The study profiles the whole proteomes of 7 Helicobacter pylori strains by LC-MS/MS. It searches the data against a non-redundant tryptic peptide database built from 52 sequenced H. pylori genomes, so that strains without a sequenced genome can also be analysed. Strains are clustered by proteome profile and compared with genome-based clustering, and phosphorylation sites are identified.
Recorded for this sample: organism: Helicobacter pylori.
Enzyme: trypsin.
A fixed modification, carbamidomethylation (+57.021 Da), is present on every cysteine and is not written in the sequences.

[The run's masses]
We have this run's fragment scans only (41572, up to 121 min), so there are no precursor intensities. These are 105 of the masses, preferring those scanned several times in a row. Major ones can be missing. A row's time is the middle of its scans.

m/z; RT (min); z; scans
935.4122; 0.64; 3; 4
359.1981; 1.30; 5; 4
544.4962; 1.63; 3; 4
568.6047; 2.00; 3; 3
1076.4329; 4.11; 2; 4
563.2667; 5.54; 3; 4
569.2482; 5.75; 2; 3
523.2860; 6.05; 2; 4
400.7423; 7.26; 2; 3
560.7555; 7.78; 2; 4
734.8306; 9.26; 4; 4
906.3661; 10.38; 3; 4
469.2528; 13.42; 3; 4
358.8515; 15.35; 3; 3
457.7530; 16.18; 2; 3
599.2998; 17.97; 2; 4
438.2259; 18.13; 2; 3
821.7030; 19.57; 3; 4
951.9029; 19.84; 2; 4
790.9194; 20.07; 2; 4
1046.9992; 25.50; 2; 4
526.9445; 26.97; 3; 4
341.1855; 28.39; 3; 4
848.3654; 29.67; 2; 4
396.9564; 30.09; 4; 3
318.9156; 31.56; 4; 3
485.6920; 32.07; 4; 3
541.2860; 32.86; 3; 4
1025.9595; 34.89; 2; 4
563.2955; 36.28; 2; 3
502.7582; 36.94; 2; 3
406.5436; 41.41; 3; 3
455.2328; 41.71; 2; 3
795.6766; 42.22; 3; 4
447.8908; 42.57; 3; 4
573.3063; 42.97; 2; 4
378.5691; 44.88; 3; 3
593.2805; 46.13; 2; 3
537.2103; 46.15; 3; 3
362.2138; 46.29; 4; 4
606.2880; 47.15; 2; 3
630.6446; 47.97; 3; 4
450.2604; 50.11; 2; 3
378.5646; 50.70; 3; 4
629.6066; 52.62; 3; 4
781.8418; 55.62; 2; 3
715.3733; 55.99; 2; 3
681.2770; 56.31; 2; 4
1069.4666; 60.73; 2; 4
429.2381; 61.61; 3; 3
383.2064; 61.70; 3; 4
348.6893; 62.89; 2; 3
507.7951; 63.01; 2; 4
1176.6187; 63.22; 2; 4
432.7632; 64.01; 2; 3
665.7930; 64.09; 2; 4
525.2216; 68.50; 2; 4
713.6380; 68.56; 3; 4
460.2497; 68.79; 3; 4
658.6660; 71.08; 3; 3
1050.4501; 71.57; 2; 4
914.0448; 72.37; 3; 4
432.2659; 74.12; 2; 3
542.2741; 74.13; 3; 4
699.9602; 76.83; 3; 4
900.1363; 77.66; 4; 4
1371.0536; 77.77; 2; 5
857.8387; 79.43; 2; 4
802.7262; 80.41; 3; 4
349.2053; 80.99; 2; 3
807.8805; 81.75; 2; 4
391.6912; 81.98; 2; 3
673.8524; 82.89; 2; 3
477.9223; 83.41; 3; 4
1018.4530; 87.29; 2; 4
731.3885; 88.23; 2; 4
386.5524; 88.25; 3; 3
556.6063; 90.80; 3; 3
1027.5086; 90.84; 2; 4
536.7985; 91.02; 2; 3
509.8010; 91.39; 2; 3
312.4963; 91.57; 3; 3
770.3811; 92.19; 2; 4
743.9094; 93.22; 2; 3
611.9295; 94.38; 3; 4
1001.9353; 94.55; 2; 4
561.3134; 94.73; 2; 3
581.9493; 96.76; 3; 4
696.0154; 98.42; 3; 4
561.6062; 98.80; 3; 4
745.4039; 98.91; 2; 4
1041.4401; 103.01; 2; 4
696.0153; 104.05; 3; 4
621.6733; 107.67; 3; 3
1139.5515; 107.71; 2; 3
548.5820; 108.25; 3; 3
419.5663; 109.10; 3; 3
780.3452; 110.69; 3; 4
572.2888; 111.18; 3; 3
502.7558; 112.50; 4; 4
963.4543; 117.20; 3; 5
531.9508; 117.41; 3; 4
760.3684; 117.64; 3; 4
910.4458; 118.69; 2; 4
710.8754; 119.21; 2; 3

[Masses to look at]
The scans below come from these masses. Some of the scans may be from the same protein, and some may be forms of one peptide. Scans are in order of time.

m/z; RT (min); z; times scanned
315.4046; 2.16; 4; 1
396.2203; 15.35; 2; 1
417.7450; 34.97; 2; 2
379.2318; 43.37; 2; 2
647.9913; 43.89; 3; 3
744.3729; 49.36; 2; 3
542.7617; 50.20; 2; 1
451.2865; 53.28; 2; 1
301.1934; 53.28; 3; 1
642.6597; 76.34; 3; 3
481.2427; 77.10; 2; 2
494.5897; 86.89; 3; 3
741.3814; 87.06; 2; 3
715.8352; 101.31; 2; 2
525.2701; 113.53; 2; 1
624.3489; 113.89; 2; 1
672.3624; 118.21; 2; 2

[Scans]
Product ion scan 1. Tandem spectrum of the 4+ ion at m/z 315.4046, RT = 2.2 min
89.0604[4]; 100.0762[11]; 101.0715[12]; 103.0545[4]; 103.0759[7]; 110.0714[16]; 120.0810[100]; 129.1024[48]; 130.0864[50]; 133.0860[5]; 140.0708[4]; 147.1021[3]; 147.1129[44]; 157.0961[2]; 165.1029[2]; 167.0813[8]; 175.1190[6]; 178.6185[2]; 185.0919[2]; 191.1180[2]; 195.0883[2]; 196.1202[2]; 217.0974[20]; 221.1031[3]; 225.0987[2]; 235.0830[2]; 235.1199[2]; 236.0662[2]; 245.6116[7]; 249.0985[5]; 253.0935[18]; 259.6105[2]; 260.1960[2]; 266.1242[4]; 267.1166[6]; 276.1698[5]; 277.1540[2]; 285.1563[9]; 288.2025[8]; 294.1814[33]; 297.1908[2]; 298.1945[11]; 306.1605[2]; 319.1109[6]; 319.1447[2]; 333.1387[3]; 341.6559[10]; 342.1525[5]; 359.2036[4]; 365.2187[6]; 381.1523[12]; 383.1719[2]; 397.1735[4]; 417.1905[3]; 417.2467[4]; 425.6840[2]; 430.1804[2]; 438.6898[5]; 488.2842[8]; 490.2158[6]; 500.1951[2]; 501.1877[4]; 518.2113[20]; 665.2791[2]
Candidate: DHQHFQTAFK, very high
Fragment assignments: 147.1129 (y1), 294.1814 (y2), 365.2187 (y3), 253.0935 (b2), 381.1523 (b3), 518.2113 (b4), 259.6105 (b4++), 665.2791 (b5), 397.1735 (b6++), 129.1024 (y1-H2O), 130.0864 (y1-NH3), 276.1698 (y2-H2O), 277.1540 (y2-NH3), 235.0830 (b2-H2O), 501.1877 (b4-NH3), 438.6898 (b7-H2O++), 225.0987 (a2), 490.2158 (a4), 266.1242 (internal-HQ), 101.0715 (Q immonium), 110.0714 (H immonium), 120.0810 (F immonium)

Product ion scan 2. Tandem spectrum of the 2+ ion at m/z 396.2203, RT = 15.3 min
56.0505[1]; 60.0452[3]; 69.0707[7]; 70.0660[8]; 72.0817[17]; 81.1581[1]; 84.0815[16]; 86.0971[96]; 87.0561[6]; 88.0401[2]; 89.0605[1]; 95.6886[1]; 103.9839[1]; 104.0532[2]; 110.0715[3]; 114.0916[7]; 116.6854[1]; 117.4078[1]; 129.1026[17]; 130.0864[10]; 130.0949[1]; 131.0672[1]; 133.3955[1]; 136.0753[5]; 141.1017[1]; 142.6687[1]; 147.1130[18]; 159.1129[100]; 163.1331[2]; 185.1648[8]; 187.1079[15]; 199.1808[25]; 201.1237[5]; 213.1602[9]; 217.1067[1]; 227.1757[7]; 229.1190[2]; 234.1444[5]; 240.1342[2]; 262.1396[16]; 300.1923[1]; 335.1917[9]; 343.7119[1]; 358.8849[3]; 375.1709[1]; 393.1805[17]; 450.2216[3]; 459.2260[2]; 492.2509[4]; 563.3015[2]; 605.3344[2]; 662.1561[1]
Candidate: SVLVMDK, very high
Fragment assignments: 147.1130 (y1), 262.1396 (y2), 393.1805 (y3), 492.2509 (y4), 605.3344 (y5), 187.1079 (b2), 300.1923 (b3), 129.1026 (y1-H2O), 130.0864 (y1-NH3), 375.1709 (y3-H2O), 60.0452 (a1), 159.1129 (a2), 185.1648 (internal-VL-CO), 213.1602 (internal-VL), 459.2260 (internal-LVMD), 72.0817 (V immonium), 84.0815 (K-NH3 immonium), 86.0971 (L/I immonium), 88.0401 (D immonium), 104.0532 (M immonium)

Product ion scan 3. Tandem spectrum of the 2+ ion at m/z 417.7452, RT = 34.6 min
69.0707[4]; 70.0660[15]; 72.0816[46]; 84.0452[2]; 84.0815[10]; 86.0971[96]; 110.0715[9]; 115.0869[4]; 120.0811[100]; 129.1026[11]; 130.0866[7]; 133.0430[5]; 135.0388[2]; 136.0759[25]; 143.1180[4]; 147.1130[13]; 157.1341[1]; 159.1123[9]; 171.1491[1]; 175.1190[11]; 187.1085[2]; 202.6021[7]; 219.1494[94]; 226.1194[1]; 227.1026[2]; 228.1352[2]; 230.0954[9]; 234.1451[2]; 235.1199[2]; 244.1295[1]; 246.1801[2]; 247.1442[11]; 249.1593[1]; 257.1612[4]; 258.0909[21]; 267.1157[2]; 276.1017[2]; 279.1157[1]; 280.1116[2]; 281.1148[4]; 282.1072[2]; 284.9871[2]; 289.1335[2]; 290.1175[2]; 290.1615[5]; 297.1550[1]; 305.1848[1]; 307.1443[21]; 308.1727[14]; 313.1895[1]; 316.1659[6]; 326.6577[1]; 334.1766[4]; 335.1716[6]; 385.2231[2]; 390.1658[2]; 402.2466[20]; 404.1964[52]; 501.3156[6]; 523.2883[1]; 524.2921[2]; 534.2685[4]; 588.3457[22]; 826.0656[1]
Candidate: FVSVGAVR, high
Fragment assignments: 175.1190 (y1), 402.2466 (y4), 501.3156 (y5), 588.3457 (y6), 247.1442 (b2), 334.1766 (b3), 257.1612 (y2-NH3), 385.2231 (y4-NH3), 316.1659 (b3-H2O), 219.1494 (a2), 159.1123 (internal-VS-CO), 187.1085 (internal-VS), 226.1194 (internal-SVG-H2O), 228.1352 (internal-VGA), 244.1295 (internal-SVG), 72.0816 (V immonium), 120.0811 (F immonium)

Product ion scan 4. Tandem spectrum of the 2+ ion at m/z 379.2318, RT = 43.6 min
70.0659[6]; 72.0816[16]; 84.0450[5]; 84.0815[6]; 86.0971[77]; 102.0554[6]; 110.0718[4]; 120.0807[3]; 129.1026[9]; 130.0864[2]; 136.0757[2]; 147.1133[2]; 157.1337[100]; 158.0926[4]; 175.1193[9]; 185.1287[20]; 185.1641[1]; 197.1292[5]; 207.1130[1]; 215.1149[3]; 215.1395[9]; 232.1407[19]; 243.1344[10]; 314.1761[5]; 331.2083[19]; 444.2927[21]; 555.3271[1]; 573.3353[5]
Candidate: ALELVGR, very high
Fragment assignments: 175.1193 (y1), 232.1407 (y2), 331.2083 (y3), 444.2927 (y4), 573.3353 (y5), 185.1287 (b2), 158.0926 (y1-NH3), 215.1149 (y2-NH3), 555.3271 (y5-H2O), 157.1337 (a2), 215.1395 (internal-LE-CO), 243.1344 (internal-LE), 72.0816 (V immonium), 84.0450 (E-H2O immonium), 86.0971 (L/I immonium), 102.0554 (E immonium)

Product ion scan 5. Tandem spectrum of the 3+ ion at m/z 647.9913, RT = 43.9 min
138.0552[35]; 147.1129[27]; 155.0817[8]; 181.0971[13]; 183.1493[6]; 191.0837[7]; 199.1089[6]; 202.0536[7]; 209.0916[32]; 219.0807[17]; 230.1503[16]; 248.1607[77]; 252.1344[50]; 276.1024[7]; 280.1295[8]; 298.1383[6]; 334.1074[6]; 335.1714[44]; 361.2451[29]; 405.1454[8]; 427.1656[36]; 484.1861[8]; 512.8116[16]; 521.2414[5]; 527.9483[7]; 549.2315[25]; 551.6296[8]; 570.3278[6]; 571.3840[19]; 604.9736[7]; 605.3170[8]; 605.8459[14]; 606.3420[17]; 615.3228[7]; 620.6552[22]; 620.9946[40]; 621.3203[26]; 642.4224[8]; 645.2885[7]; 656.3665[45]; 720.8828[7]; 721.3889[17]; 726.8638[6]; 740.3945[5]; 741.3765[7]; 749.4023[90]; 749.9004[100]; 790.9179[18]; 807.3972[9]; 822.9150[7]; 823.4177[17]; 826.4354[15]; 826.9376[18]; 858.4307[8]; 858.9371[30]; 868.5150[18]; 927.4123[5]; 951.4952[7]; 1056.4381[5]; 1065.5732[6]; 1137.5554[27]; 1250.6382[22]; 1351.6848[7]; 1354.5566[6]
Candidate: EPAM[Oxidation]GETADRPEAPIITK, very high
Fragment assignments: 147.1129 (y1), 248.1607 (y2), 361.2451 (y3), 571.3840 (y5), 642.4224 (y6), 868.5150 (y8), 512.8116 (y9++), 570.3278 (y10++), 605.8459 (y11++), 656.3665 (y12++), 720.8828 (y13++), 749.4023 (y14++), 822.9150 (y15++), 858.4307 (y16++), 604.9736 (y17+++), 298.1383 (b3), 230.1503 (y2-H2O), 740.3945 (y14-H2O++), 790.9179 (y15-CH4SO++), 826.4354 (y16-CH4SO++), 209.0916 (b2-H2O), 280.1295 (b3-H2O), 427.1656 (b4-H2O), 484.1861 (b5-H2O), 1056.4381 (b10-H2O), 1354.5566 (b13-NH3), 199.1089 (a2), 191.0837 (internal-AM[Oxidation]-CO), 219.0807 (internal-AM[Oxidation]), 276.1024 (internal-AM[Oxidation]G), 334.1074 (internal-M[Oxidation]GE), 405.1454 (internal-AM[Oxidation]GE), 606.3420 (y11++ isotope), 749.9004 (y14++ isotope), 826.9376 (y16-CH4SO++ isotope)

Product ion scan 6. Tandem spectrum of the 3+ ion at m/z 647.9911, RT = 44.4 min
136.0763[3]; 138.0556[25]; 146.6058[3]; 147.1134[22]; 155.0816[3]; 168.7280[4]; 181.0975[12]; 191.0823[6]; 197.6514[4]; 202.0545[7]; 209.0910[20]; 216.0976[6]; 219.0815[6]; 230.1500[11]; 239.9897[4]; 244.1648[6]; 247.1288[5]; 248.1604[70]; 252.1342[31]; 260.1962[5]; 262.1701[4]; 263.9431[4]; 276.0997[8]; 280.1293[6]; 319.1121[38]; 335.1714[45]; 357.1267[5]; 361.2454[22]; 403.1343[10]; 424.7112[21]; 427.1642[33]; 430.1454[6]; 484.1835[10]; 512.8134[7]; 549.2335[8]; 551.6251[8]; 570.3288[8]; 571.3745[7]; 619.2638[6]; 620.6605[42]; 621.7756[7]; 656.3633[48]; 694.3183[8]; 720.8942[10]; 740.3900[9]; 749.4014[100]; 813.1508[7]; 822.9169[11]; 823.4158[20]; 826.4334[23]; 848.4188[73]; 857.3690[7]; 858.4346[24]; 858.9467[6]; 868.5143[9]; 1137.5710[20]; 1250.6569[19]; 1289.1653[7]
The same precursor as scan 5. Recurring here: scan 5's y8, y9++, y10++, y12++, y13++, y14++, y15++ and y16++.
Candidate: EPAM[Oxidation]GETADRPEAPIITK, very high
Fragment assignments: 147.1134 (y1), 248.1604 (y2), 361.2454 (y3), 571.3745 (y5), 868.5143 (y8), 512.8134 (y9++), 570.3288 (y10++), 656.3633 (y12++), 720.8942 (y13++), 749.4014 (y14++), 822.9169 (y15++), 858.4346 (y16++), 230.1500 (y2-H2O), 740.3900 (y14-H2O++), 826.4334 (y16-CH4SO++), 209.0910 (b2-H2O), 280.1293 (b3-H2O), 427.1642 (b4-H2O), 484.1835 (b5-H2O), 219.0815 (internal-AM[Oxidation]), 276.0997 (internal-AM[Oxidation]G), 823.4158 (y15++ isotope)

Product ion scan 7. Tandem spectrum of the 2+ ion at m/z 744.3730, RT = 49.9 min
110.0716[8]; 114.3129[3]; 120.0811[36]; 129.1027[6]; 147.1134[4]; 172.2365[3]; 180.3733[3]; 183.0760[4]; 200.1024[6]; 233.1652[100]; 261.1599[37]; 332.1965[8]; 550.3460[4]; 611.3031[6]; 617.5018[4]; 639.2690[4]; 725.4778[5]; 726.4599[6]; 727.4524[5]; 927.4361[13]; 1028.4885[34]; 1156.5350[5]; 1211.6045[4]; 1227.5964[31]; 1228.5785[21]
Candidate: FIAQTTNTSYVDK, very high
Fragment assignments: 147.1134 (y1), 611.3031 (y5), 927.4361 (y8), 1028.4885 (y9), 1156.5350 (y10), 1227.5964 (y11), 261.1599 (b2), 332.1965 (b3), 129.1027 (y1-H2O), 233.1652 (a2), 200.1024 (internal-AQ), 120.0811 (F immonium)

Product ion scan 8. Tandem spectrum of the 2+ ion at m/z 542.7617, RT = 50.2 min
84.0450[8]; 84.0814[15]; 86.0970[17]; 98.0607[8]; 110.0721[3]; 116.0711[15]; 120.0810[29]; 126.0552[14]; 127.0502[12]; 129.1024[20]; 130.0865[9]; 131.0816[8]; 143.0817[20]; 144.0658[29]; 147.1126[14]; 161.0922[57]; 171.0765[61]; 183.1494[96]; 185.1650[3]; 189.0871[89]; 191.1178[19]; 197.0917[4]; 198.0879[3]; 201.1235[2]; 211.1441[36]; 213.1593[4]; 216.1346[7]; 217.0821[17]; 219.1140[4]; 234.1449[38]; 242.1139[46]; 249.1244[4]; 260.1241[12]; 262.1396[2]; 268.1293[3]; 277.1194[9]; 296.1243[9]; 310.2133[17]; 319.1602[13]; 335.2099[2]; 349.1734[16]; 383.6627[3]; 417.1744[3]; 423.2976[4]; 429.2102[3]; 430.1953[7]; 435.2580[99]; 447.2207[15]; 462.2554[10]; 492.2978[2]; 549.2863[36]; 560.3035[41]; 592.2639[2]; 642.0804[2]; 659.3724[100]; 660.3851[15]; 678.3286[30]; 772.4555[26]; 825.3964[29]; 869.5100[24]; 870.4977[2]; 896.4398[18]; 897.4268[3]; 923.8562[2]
Candidate: TSAFESLDSK, very high
Fragment assignments: 147.1126 (y1), 234.1449 (y2), 349.1734 (y3), 462.2554 (y4), 549.2863 (y5), 678.3286 (y6), 825.3964 (y7), 896.4398 (y8), 189.0871 (b2), 260.1241 (b3), 129.1024 (y1-H2O), 130.0865 (y1-NH3), 216.1346 (y2-H2O), 171.0765 (b2-H2O), 242.1139 (b3-H2O), 161.0922 (a2), 191.1178 (internal-AF-CO), 201.1235 (internal-SL), 219.1140 (internal-AF), 249.1244 (internal-FE-CO), 277.1194 (internal-FE), 84.0450 (E-H2O immonium), 84.0814 (K-NH3 immonium), 86.0970 (L/I immonium), 120.0810 (F immonium)
Likely also present: DTPIVLQGDK (2+), giving 217.0821 (b2), 262.1396 (y2), 319.1602 (y3), 447.2207 (y4), 560.3035 (y5), 659.3724 (y6), 772.4555 (y7), 869.5100 (y8)

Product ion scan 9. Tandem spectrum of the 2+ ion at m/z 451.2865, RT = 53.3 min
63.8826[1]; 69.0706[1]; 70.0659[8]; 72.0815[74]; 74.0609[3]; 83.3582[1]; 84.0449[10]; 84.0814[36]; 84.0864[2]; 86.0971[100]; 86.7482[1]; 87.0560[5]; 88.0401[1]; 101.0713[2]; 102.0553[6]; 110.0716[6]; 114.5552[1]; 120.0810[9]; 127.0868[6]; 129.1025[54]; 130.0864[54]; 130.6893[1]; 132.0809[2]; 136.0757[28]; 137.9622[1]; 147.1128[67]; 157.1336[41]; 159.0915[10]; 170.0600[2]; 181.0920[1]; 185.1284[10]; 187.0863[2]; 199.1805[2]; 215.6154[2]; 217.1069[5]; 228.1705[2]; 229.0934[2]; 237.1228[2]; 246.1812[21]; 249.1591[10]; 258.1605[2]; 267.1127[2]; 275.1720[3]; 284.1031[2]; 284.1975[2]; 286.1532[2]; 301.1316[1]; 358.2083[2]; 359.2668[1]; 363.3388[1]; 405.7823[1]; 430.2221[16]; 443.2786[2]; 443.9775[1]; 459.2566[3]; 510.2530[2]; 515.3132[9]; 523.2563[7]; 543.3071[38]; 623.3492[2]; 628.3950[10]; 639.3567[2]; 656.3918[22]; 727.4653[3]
Candidate: RLCLLVK, high
Fragment assignments: 147.1128 (y1), 246.1812 (y2), 359.2668 (y3), 430.2221 (b3), 543.3071 (b4), 656.3918 (b5), 129.1025 (y1-H2O), 130.0864 (y1-NH3), 228.1705 (y2-H2O), 515.3132 (a4), 628.3950 (a5), 72.0815 (V immonium), 84.0814 (K-NH3 immonium), 86.0971 (L/I immonium)

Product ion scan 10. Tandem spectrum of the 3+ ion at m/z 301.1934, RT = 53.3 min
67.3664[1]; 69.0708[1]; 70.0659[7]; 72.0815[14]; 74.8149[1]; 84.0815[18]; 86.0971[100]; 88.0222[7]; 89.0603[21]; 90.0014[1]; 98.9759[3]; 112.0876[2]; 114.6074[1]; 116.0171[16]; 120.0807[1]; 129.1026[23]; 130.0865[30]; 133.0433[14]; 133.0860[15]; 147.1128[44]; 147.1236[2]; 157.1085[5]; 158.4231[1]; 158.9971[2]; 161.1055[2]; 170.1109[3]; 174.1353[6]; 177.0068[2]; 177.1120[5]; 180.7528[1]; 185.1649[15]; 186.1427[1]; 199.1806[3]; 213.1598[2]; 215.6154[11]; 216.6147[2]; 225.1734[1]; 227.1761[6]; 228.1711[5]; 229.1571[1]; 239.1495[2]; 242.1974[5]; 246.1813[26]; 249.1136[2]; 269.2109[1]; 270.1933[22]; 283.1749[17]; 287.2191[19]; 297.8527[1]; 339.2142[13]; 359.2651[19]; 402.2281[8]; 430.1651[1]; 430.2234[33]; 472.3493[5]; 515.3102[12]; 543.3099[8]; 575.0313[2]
Same neutral mass as scan 9, at another charge and at about the same time. Recurring here: scan 9's b3, b4, y1, y2 and y3.
Candidate: RLCLLVK, very high
Fragment assignments: 147.1128 (y1), 246.1813 (y2), 359.2651 (y3), 472.3493 (y4), 270.1933 (b2), 430.2234 (b3), 215.6154 (b3++), 543.3099 (b4), 129.1026 (y1-H2O), 130.0865 (y1-NH3), 228.1711 (y2-H2O), 229.1571 (y2-NH3), 242.1974 (a2), 402.2281 (a3), 515.3102 (a4), 185.1649 (internal-LV-CO), 199.1806 (internal-LL-CO), 213.1598 (internal-LV), 227.1761 (internal-LL), 72.0815 (V immonium), 84.0815 (K-NH3 immonium), 86.0971 (L/I immonium), 112.0876 (R-NH3 immonium), 133.0433 (C(cam) immonium)

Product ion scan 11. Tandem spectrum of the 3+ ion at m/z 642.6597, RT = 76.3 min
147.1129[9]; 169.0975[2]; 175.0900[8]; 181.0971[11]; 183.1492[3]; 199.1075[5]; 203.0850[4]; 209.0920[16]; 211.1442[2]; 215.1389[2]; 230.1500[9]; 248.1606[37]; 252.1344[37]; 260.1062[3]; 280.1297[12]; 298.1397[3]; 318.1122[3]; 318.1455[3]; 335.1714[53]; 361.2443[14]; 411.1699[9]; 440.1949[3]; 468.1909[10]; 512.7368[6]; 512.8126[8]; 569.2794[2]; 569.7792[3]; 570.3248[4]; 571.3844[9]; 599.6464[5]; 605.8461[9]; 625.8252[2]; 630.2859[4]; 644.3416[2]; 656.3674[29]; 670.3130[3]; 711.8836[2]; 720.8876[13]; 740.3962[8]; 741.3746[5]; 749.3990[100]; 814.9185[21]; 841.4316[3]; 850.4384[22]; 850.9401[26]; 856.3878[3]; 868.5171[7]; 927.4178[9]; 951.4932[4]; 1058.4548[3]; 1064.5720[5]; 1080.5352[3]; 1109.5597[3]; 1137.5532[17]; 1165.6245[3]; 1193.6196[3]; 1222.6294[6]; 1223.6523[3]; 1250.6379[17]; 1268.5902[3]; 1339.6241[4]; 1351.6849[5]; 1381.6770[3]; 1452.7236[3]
Relative to scan 6, this peptide measures about 15.99 Da lighter. The peaks in common include that scan's y3, y5, y8, y9++, y10++, y12++, y13++ and y14++. Shifted by that mass, divided by the ion's charge: that scan's y15++ to 814.9185, y16++ to 850.4384.
Candidate: EPAMGETADRPEAPIITK, very high
Fragment assignments: 147.1129 (y1), 248.1606 (y2), 361.2443 (y3), 571.3844 (y5), 868.5171 (y8), 512.8126 (y9++), 570.3248 (y10++), 605.8461 (y11++), 656.3674 (y12++), 720.8876 (y13++), 749.3990 (y14++), 814.9185 (y15++), 850.4384 (y16++), 599.6464 (y17+++), 298.1397 (b3), 1058.4548 (b10), 230.1500 (y2-H2O), 711.8836 (y13-H2O++), 740.3962 (y14-H2O++), 841.4316 (y16-H2O++), 209.0920 (b2-H2O), 280.1297 (b3-H2O), 411.1699 (b4-H2O), 468.1909 (b5-H2O), 199.1075 (a2), 169.0975 (internal-PA), 175.0900 (internal-AM-CO), 183.1492 (internal-PI-CO), 203.0850 (internal-AM), 211.1442 (internal-PI), 215.1389 (internal-IT), 260.1062 (internal-AMG), 318.1122 (internal-MGE), 850.9401 (y16++ isotope)

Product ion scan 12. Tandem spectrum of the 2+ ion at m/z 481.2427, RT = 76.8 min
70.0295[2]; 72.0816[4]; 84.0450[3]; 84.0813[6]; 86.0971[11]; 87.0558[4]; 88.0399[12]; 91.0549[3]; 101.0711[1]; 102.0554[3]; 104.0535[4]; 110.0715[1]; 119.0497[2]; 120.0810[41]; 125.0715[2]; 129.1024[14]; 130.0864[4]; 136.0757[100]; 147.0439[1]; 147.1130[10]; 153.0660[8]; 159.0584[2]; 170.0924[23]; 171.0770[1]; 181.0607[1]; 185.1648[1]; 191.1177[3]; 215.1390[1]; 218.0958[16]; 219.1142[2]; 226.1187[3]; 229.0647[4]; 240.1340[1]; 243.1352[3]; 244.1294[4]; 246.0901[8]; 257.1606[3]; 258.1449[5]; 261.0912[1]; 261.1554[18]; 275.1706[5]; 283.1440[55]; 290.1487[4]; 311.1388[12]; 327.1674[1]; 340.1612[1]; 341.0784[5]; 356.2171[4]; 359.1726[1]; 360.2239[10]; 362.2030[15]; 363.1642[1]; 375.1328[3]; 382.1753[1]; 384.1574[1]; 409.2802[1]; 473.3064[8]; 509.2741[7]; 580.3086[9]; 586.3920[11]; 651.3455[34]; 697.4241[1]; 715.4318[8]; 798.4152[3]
Candidate: YFAAFSQK, very high
Fragment assignments: 147.1130 (y1), 275.1706 (y2), 362.2030 (y3), 509.2741 (y4), 580.3086 (y5), 651.3455 (y6), 798.4152 (y7), 311.1388 (b2), 382.1753 (b3), 129.1024 (y1-H2O), 130.0864 (y1-NH3), 257.1606 (y2-H2O), 258.1449 (y2-NH3), 283.1440 (a2), 191.1177 (internal-FA-CO), 219.1142 (internal-FA), 290.1487 (internal-FAA), 363.1642 (internal-FSQ), 84.0450 (Q-NH3 immonium), 84.0813 (K-NH3 immonium), 101.0711 (Q immonium), 120.0810 (F immonium), 136.0757 (Y immonium)
Likely also present: NMELLVNK (2+), giving 246.0901 (b2), 261.1554 (y2), 360.2239 (y3), 375.1328 (b3), 473.3064 (y4), 586.3920 (y5), 715.4318 (y6)

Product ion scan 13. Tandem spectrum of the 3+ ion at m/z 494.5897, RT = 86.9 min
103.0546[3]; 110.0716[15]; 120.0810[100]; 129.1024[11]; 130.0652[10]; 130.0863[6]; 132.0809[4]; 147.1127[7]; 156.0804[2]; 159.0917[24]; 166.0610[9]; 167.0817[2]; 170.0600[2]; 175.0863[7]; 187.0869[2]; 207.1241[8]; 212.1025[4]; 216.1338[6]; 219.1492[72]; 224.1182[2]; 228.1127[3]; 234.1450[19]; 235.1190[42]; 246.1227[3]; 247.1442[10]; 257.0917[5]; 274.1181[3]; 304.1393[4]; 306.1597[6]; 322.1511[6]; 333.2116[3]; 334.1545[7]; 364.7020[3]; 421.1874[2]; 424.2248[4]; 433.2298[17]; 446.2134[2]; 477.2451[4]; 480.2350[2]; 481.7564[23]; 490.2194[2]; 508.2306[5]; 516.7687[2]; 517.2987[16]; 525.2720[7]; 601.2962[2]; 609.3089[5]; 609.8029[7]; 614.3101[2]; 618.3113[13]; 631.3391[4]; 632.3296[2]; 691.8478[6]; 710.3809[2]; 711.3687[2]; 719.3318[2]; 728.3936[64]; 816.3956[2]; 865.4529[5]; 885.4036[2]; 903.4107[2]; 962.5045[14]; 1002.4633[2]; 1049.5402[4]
Candidate: VFWSPHPNPSVSK, very high
Fragment assignments: 147.1127 (y1), 234.1450 (y2), 333.2116 (y3), 517.2987 (y5), 631.3391 (y6), 728.3936 (y7), 364.7020 (y7++), 865.4529 (y8), 962.5045 (y9), 481.7564 (y9++), 1049.5402 (y10), 525.2720 (y10++), 618.3113 (y11++), 691.8478 (y12++), 247.1442 (b2), 129.1024 (y1-H2O), 130.0863 (y1-NH3), 216.1338 (y2-H2O), 614.3101 (y6-NH3), 710.3809 (y7-H2O), 711.3687 (y7-NH3), 424.2248 (y8-H2O++), 609.3089 (y11-H2O++), 609.8029 (y11-NH3++), 219.1492 (a2), 207.1241 (internal-PH-CO), 212.1025 (internal-PN), 235.1190 (internal-PH), 246.1227 (internal-WS-CO), 274.1181 (internal-WS), 304.1393 (internal-SPH-H2O), 306.1597 (internal-FW-CO), 322.1511 (internal-SPH), 334.1545 (internal-FW), 421.1874 (internal-FWS), 446.2134 (internal-PHPN), 508.2306 (internal-WSPH), 110.0716 (H immonium), 120.0810 (F immonium), 159.0917 (W immonium)

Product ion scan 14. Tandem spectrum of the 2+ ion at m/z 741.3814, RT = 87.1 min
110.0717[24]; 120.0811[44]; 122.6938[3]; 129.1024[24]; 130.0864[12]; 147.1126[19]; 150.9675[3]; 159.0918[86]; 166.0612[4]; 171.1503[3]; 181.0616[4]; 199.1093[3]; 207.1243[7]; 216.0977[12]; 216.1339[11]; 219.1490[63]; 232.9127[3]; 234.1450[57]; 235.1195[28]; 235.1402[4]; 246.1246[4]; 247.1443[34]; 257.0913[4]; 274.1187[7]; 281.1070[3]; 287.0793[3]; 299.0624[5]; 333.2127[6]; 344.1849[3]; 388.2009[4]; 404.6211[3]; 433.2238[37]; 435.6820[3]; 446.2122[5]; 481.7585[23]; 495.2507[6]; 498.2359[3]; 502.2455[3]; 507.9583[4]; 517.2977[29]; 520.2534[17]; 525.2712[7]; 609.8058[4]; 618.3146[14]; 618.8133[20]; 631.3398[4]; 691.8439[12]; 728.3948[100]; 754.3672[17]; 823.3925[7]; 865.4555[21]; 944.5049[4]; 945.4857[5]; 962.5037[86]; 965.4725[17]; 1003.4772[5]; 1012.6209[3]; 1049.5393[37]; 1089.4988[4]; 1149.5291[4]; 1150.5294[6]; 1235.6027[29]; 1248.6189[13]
The same neutral mass as scan 13, in a different charge state and at about the same time. Shared peaks include scan 13's y7, y8, y9, y9++, y10, y10++, y11++ and y12++.
Candidate: VFWSPHPNPSVSK, very high
Fragment assignments: 147.1126 (y1), 234.1450 (y2), 333.2127 (y3), 517.2977 (y5), 631.3398 (y6), 728.3948 (y7), 865.4555 (y8), 962.5037 (y9), 481.7585 (y9++), 1049.5393 (y10), 525.2712 (y10++), 1235.6027 (y11), 618.3146 (y11++), 691.8439 (y12++), 247.1443 (b2), 433.2238 (b3), 520.2534 (b4), 754.3672 (b6), 965.4725 (b8), 1248.6189 (b11), 129.1024 (y1-H2O), 130.0864 (y1-NH3), 216.1339 (y2-H2O), 944.5049 (y9-H2O), 945.4857 (y9-NH3), 609.8058 (y11-NH3++), 502.2455 (b4-H2O), 219.1490 (a2), 207.1243 (internal-PH-CO), 235.1195 (internal-PH), 246.1246 (internal-WS-CO), 274.1187 (internal-WS), 446.2122 (internal-PHPN), 110.0717 (H immonium), 120.0811 (F immonium), 159.0918 (W immonium), 618.8133 (y11++ isotope)

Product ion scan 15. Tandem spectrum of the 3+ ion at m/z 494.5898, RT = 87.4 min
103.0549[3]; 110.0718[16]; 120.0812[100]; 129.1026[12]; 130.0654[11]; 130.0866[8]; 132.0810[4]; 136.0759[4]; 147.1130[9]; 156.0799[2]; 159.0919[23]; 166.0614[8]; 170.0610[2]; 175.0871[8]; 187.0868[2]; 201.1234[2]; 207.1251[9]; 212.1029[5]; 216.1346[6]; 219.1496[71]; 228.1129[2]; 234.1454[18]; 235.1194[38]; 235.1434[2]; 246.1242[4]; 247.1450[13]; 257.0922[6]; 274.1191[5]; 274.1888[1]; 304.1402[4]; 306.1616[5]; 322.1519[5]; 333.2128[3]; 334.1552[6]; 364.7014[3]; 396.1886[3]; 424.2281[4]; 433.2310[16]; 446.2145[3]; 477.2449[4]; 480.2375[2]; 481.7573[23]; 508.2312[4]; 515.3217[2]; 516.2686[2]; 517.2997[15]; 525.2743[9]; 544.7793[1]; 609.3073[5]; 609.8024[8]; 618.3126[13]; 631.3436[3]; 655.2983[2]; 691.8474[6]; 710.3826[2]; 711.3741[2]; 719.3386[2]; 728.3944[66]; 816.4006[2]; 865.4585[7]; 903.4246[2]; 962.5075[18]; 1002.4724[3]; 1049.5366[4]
The same precursor as scan 13. Recurring here: scan 13's y7++, y8, y9, y9++, y10, y10++, y11++ and y12++.
Candidate: VFWSPHPNPSVSK, very high
Fragment assignments: 147.1130 (y1), 234.1454 (y2), 333.2128 (y3), 517.2997 (y5), 631.3436 (y6), 728.3944 (y7), 364.7014 (y7++), 865.4585 (y8), 962.5075 (y9), 481.7573 (y9++), 1049.5366 (y10), 525.2743 (y10++), 618.3126 (y11++), 691.8474 (y12++), 247.1450 (b2), 129.1026 (y1-H2O), 130.0866 (y1-NH3), 216.1346 (y2-H2O), 710.3826 (y7-H2O), 711.3741 (y7-NH3), 424.2281 (y8-H2O++), 516.2686 (y10-H2O++), 609.3073 (y11-H2O++), 609.8024 (y11-NH3++), 219.1496 (a2), 207.1251 (internal-PH-CO), 212.1029 (internal-PN), 235.1194 (internal-PH), 246.1242 (internal-WS-CO), 274.1191 (internal-WS), 304.1402 (internal-SPH-H2O), 306.1616 (internal-FW-CO), 322.1519 (internal-SPH), 334.1552 (internal-FW), 396.1886 (internal-PNPS), 446.2145 (internal-PHPN), 508.2312 (internal-WSPH), 110.0718 (H immonium), 120.0812 (F immonium), 159.0919 (W immonium)

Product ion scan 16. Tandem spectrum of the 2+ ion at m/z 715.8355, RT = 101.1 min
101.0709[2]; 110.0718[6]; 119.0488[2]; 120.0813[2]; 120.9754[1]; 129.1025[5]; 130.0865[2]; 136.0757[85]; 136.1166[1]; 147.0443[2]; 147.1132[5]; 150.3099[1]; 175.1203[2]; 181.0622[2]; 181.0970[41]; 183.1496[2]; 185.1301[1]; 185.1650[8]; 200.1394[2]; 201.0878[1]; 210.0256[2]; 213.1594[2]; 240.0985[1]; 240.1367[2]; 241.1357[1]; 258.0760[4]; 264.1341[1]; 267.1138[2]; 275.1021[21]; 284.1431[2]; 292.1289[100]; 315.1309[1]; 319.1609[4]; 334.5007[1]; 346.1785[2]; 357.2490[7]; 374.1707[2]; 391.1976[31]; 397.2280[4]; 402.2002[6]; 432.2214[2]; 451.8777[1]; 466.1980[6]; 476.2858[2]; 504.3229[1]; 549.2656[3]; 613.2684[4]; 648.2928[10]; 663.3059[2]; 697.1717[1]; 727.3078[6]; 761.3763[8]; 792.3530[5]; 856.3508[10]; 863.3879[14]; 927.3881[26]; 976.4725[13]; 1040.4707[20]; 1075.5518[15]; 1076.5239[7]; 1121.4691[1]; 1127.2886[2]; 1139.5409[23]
Candidate: YQVIAENFM[Oxidation]GDK, very high
Fragment assignments: 147.1132 (y1), 319.1609 (y3), 466.1980 (y4), 613.2684 (y5), 727.3078 (y6), 856.3508 (y7), 927.3881 (y8), 1040.4707 (y9), 1139.5409 (y10), 292.1289 (b2), 391.1976 (b3), 129.1025 (y1-H2O), 130.0865 (y1-NH3), 402.2002 (y4-CH4SO), 549.2656 (y5-CH4SO), 663.3059 (y6-CH4SO), 792.3530 (y7-CH4SO), 863.3879 (y8-CH4SO), 976.4725 (y9-CH4SO), 275.1021 (b2-NH3), 374.1707 (b3-NH3), 264.1341 (a2), 185.1301 (internal-IA), 185.1650 (internal-VI-CO), 201.0878 (internal-AE), 213.1594 (internal-VI), 315.1309 (internal-AEN), 101.0709 (Q immonium), 120.0813 (F immonium), 136.0757 (Y immonium)

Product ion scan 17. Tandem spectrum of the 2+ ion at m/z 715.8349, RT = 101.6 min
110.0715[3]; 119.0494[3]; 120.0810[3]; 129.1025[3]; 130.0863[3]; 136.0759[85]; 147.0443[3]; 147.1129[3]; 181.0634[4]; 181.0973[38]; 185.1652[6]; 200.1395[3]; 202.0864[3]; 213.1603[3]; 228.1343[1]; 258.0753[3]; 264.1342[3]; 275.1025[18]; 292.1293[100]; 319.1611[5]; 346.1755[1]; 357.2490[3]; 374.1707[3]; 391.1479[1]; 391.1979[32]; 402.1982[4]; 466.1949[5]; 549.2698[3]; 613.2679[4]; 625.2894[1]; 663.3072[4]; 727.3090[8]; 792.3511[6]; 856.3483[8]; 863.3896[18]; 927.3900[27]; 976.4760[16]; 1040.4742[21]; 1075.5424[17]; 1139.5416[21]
Same precursor as scan 16. The peaks in common include that scan's y3, y4, y5, y6, y7, y8, y9 and y10.
Candidate: YQVIAENFM[Oxidation]GDK, very high
Fragment assignments: 147.1129 (y1), 319.1611 (y3), 466.1949 (y4), 613.2679 (y5), 727.3090 (y6), 856.3483 (y7), 927.3900 (y8), 1040.4742 (y9), 1139.5416 (y10), 292.1293 (b2), 391.1979 (b3), 129.1025 (y1-H2O), 130.0863 (y1-NH3), 402.1982 (y4-CH4SO), 549.2698 (y5-CH4SO), 663.3072 (y6-CH4SO), 792.3511 (y7-CH4SO), 863.3896 (y8-CH4SO), 976.4760 (y9-CH4SO), 1075.5424 (y10-CH4SO), 275.1025 (b2-NH3), 374.1707 (b3-NH3), 264.1342 (a2), 185.1652 (internal-VI-CO), 200.1395 (internal-QV-CO), 213.1603 (internal-VI), 228.1343 (internal-QV), 120.0810 (F immonium), 136.0759 (Y immonium)

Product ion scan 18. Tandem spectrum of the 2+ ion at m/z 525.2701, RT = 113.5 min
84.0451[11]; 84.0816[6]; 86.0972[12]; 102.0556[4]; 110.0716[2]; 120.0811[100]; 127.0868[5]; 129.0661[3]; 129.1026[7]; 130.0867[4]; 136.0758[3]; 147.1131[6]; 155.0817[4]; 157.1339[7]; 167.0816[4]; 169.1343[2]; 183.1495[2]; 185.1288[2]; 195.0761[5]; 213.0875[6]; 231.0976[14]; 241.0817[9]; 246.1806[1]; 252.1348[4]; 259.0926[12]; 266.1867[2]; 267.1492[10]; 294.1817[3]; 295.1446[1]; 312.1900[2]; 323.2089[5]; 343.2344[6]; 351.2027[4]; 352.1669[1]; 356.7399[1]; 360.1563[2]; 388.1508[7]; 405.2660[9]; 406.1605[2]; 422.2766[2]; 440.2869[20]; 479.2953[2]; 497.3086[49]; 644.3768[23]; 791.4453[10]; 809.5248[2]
Candidate: EEFFGPPVK, very high
Fragment assignments: 147.1131 (y1), 246.1806 (y2), 343.2344 (y3), 440.2869 (y4), 497.3086 (y5), 644.3768 (y6), 791.4453 (y7), 259.0926 (b2), 406.1605 (b3), 129.1026 (y1-H2O), 130.0867 (y1-NH3), 422.2766 (y4-H2O), 241.0817 (b2-H2O), 388.1508 (b3-H2O), 102.0556 (a1), 231.0976 (a2), 127.0868 (internal-GP-CO), 155.0817 (internal-GP), 252.1348 (internal-GPP), 267.1492 (internal-FF-CO), 294.1817 (internal-PPV), 295.1446 (internal-FF), 351.2027 (internal-GPPV), 352.1669 (internal-FFG), 84.0451 (E-H2O immonium), 84.0816 (K-NH3 immonium), 120.0811 (F immonium)

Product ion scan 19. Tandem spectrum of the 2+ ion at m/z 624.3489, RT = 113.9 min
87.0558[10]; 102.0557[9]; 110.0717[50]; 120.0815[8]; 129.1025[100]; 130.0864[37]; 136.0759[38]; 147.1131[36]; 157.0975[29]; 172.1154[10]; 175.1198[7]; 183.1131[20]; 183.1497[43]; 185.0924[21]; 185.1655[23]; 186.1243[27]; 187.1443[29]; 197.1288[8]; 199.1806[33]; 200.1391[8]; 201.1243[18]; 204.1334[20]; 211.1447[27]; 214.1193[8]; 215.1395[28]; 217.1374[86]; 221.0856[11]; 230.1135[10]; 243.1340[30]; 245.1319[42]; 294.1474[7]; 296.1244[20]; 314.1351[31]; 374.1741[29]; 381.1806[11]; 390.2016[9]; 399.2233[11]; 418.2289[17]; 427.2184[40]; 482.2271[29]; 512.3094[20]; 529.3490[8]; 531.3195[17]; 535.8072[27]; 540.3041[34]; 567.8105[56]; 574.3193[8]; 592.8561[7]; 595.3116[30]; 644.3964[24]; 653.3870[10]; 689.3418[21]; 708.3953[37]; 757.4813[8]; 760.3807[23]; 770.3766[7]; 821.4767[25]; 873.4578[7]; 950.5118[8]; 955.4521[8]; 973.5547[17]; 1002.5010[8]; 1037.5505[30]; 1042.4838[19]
Candidate: LPSEIIITSM[Oxidation]K, very high
Fragment assignments: 147.1131 (y1), 294.1474 (y2), 381.1806 (y3), 482.2271 (y4), 595.3116 (y5), 708.3953 (y6), 821.4767 (y7), 950.5118 (y8), 1037.5505 (y9), 567.8105 (y10++), 211.1447 (b2), 427.2184 (b4), 540.3041 (b5), 653.3870 (b6), 129.1025 (y1-H2O), 130.0864 (y1-NH3), 418.2289 (y4-CH4SO), 644.3964 (y6-CH4SO), 757.4813 (y7-CH4SO), 973.5547 (y9-CH4SO), 535.8072 (y10-CH4SO++), 183.1497 (a2), 399.2233 (a4), 512.3094 (a5), 296.1244 (internal-PSE-H2O), 314.1351 (internal-PSE), 102.0557 (E immonium)

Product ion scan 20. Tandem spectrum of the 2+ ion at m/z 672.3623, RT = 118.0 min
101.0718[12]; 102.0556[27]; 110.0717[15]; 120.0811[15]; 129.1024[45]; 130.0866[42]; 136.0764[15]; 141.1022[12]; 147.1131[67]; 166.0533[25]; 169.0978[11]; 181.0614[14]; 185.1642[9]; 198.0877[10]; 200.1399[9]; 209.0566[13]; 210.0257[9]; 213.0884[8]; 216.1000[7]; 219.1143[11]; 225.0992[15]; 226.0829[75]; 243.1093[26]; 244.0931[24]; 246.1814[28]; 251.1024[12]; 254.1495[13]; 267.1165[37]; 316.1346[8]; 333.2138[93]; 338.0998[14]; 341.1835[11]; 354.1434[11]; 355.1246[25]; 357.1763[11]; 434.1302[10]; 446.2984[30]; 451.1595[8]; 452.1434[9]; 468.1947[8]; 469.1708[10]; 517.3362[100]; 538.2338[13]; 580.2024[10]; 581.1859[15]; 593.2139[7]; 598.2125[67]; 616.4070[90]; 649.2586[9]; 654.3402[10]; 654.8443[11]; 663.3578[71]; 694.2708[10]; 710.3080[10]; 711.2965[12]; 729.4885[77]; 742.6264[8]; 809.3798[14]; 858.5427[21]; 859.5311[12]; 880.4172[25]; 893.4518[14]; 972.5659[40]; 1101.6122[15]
Candidate: QNENELVALSVK, very high
Fragment assignments: 147.1131 (y1), 246.1814 (y2), 333.2138 (y3), 446.2984 (y4), 517.3362 (y5), 616.4070 (y6), 729.4885 (y7), 972.5659 (y9), 1101.6122 (y10), 243.1093 (b2), 129.1024 (y1-H2O), 130.0866 (y1-NH3), 225.0992 (b2-H2O), 226.0829 (b2-NH3), 354.1434 (b3-H2O), 355.1246 (b3-NH3), 469.1708 (b4-NH3), 598.2125 (b5-NH3), 710.3080 (b6-H2O), 711.2965 (b6-NH3), 809.3798 (b7-H2O), 880.4172 (b8-H2O), 101.0718 (a1), 663.3578 (precursor-H2O++), 216.1000 (internal-NE-CO), 244.0931 (internal-NE), 357.1763 (internal-NEL), 102.0556 (E immonium)

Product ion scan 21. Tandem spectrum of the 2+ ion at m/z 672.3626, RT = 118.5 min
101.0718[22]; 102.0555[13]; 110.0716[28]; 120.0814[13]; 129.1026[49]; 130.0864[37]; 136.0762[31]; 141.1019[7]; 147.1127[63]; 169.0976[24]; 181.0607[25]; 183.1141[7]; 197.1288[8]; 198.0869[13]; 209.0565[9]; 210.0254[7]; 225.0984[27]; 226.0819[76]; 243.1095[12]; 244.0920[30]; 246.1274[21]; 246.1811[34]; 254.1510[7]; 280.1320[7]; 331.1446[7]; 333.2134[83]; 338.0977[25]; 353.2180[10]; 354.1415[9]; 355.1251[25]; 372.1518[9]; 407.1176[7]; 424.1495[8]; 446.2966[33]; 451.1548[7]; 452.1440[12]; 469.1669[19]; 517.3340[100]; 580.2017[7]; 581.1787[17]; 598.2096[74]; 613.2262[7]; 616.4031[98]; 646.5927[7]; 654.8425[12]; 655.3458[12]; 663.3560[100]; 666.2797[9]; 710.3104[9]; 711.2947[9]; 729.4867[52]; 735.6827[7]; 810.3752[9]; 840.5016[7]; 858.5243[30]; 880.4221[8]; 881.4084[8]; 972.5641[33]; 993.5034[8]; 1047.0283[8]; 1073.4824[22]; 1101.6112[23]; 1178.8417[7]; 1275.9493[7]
Same precursor as scan 20. Recurring here: scan 20's y2, y3, y4, y5, y6, y7, y9 and y10.
Candidate: QNENELVALSVK, very high
Fragment assignments: 147.1127 (y1), 246.1811 (y2), 333.2134 (y3), 446.2966 (y4), 517.3340 (y5), 616.4031 (y6), 729.4867 (y7), 858.5243 (y8), 972.5641 (y9), 1101.6112 (y10), 243.1095 (b2), 372.1518 (b3), 129.1026 (y1-H2O), 130.0864 (y1-NH3), 225.0984 (b2-H2O), 226.0819 (b2-NH3), 354.1415 (b3-H2O), 355.1251 (b3-NH3), 469.1669 (b4-NH3), 598.2096 (b5-NH3), 710.3104 (b6-H2O), 711.2947 (b6-NH3), 880.4221 (b8-H2O), 993.5034 (b9-H2O), 101.0718 (a1), 663.3560 (precursor-H2O++), 244.0920 (internal-NE), 102.0555 (E immonium)

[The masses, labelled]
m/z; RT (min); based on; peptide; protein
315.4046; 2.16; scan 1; DHQHFQTAFK; glyS
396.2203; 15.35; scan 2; SVLVMDK; glyS
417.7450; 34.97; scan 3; FVSVGAVR; Fibronectin type III domain-containing protein (A0A7K1P0N3)
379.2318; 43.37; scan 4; ALELVGR; glyS
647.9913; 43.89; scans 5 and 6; EPAM[Oxidation]GETADRPEAPIITK; Fibronectin type III domain-containing protein (A0A7K1P0N3)
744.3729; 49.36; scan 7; FIAQTTNTSYVDK; Fibronectin type III domain-containing protein (A0A7K1P0N3)
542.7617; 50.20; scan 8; TSAFESLDSK; glyS
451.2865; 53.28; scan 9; RLCLLVK; glyS
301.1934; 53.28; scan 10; RLCLLVK; glyS
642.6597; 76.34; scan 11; EPAMGETADRPEAPIITK; Fibronectin type III domain-containing protein (A0A7K1P0N3)
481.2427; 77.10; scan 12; YFAAFSQK; a variant or close relative of glyS
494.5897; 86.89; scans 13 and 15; VFWSPHPNPSVSK; Fibronectin type III domain-containing protein (A0A7K1P0N3)
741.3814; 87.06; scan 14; VFWSPHPNPSVSK; Fibronectin type III domain-containing protein (A0A7K1P0N3)
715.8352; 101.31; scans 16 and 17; YQVIAENFM[Oxidation]GDK; Fibronectin type III domain-containing protein (A0A7K1P0N3)
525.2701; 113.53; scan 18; EEFFGPPVK; glyS
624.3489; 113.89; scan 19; LPSEIIITSM[Oxidation]K; glyS
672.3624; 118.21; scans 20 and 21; QNENELVALSVK; glyS

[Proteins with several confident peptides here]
- Scans 1, 2, 4, 8, 9, 10, 12, 18, 19, 20 and 21: 9 peptides of Glycine--tRNA ligase beta subunit (glyS, A0AAE7PBH4) or of its close relatives.
- Scans 3, 5, 6, 7, 11, 13, 14, 15, 16 and 17: 5 peptides of Fibronectin type III domain-containing protein (F7218_05230, A0A7K1P0N3). These scans cover residues 158-170, 182-189, 209-220, 280-292 and 319-336 of its 419 residues.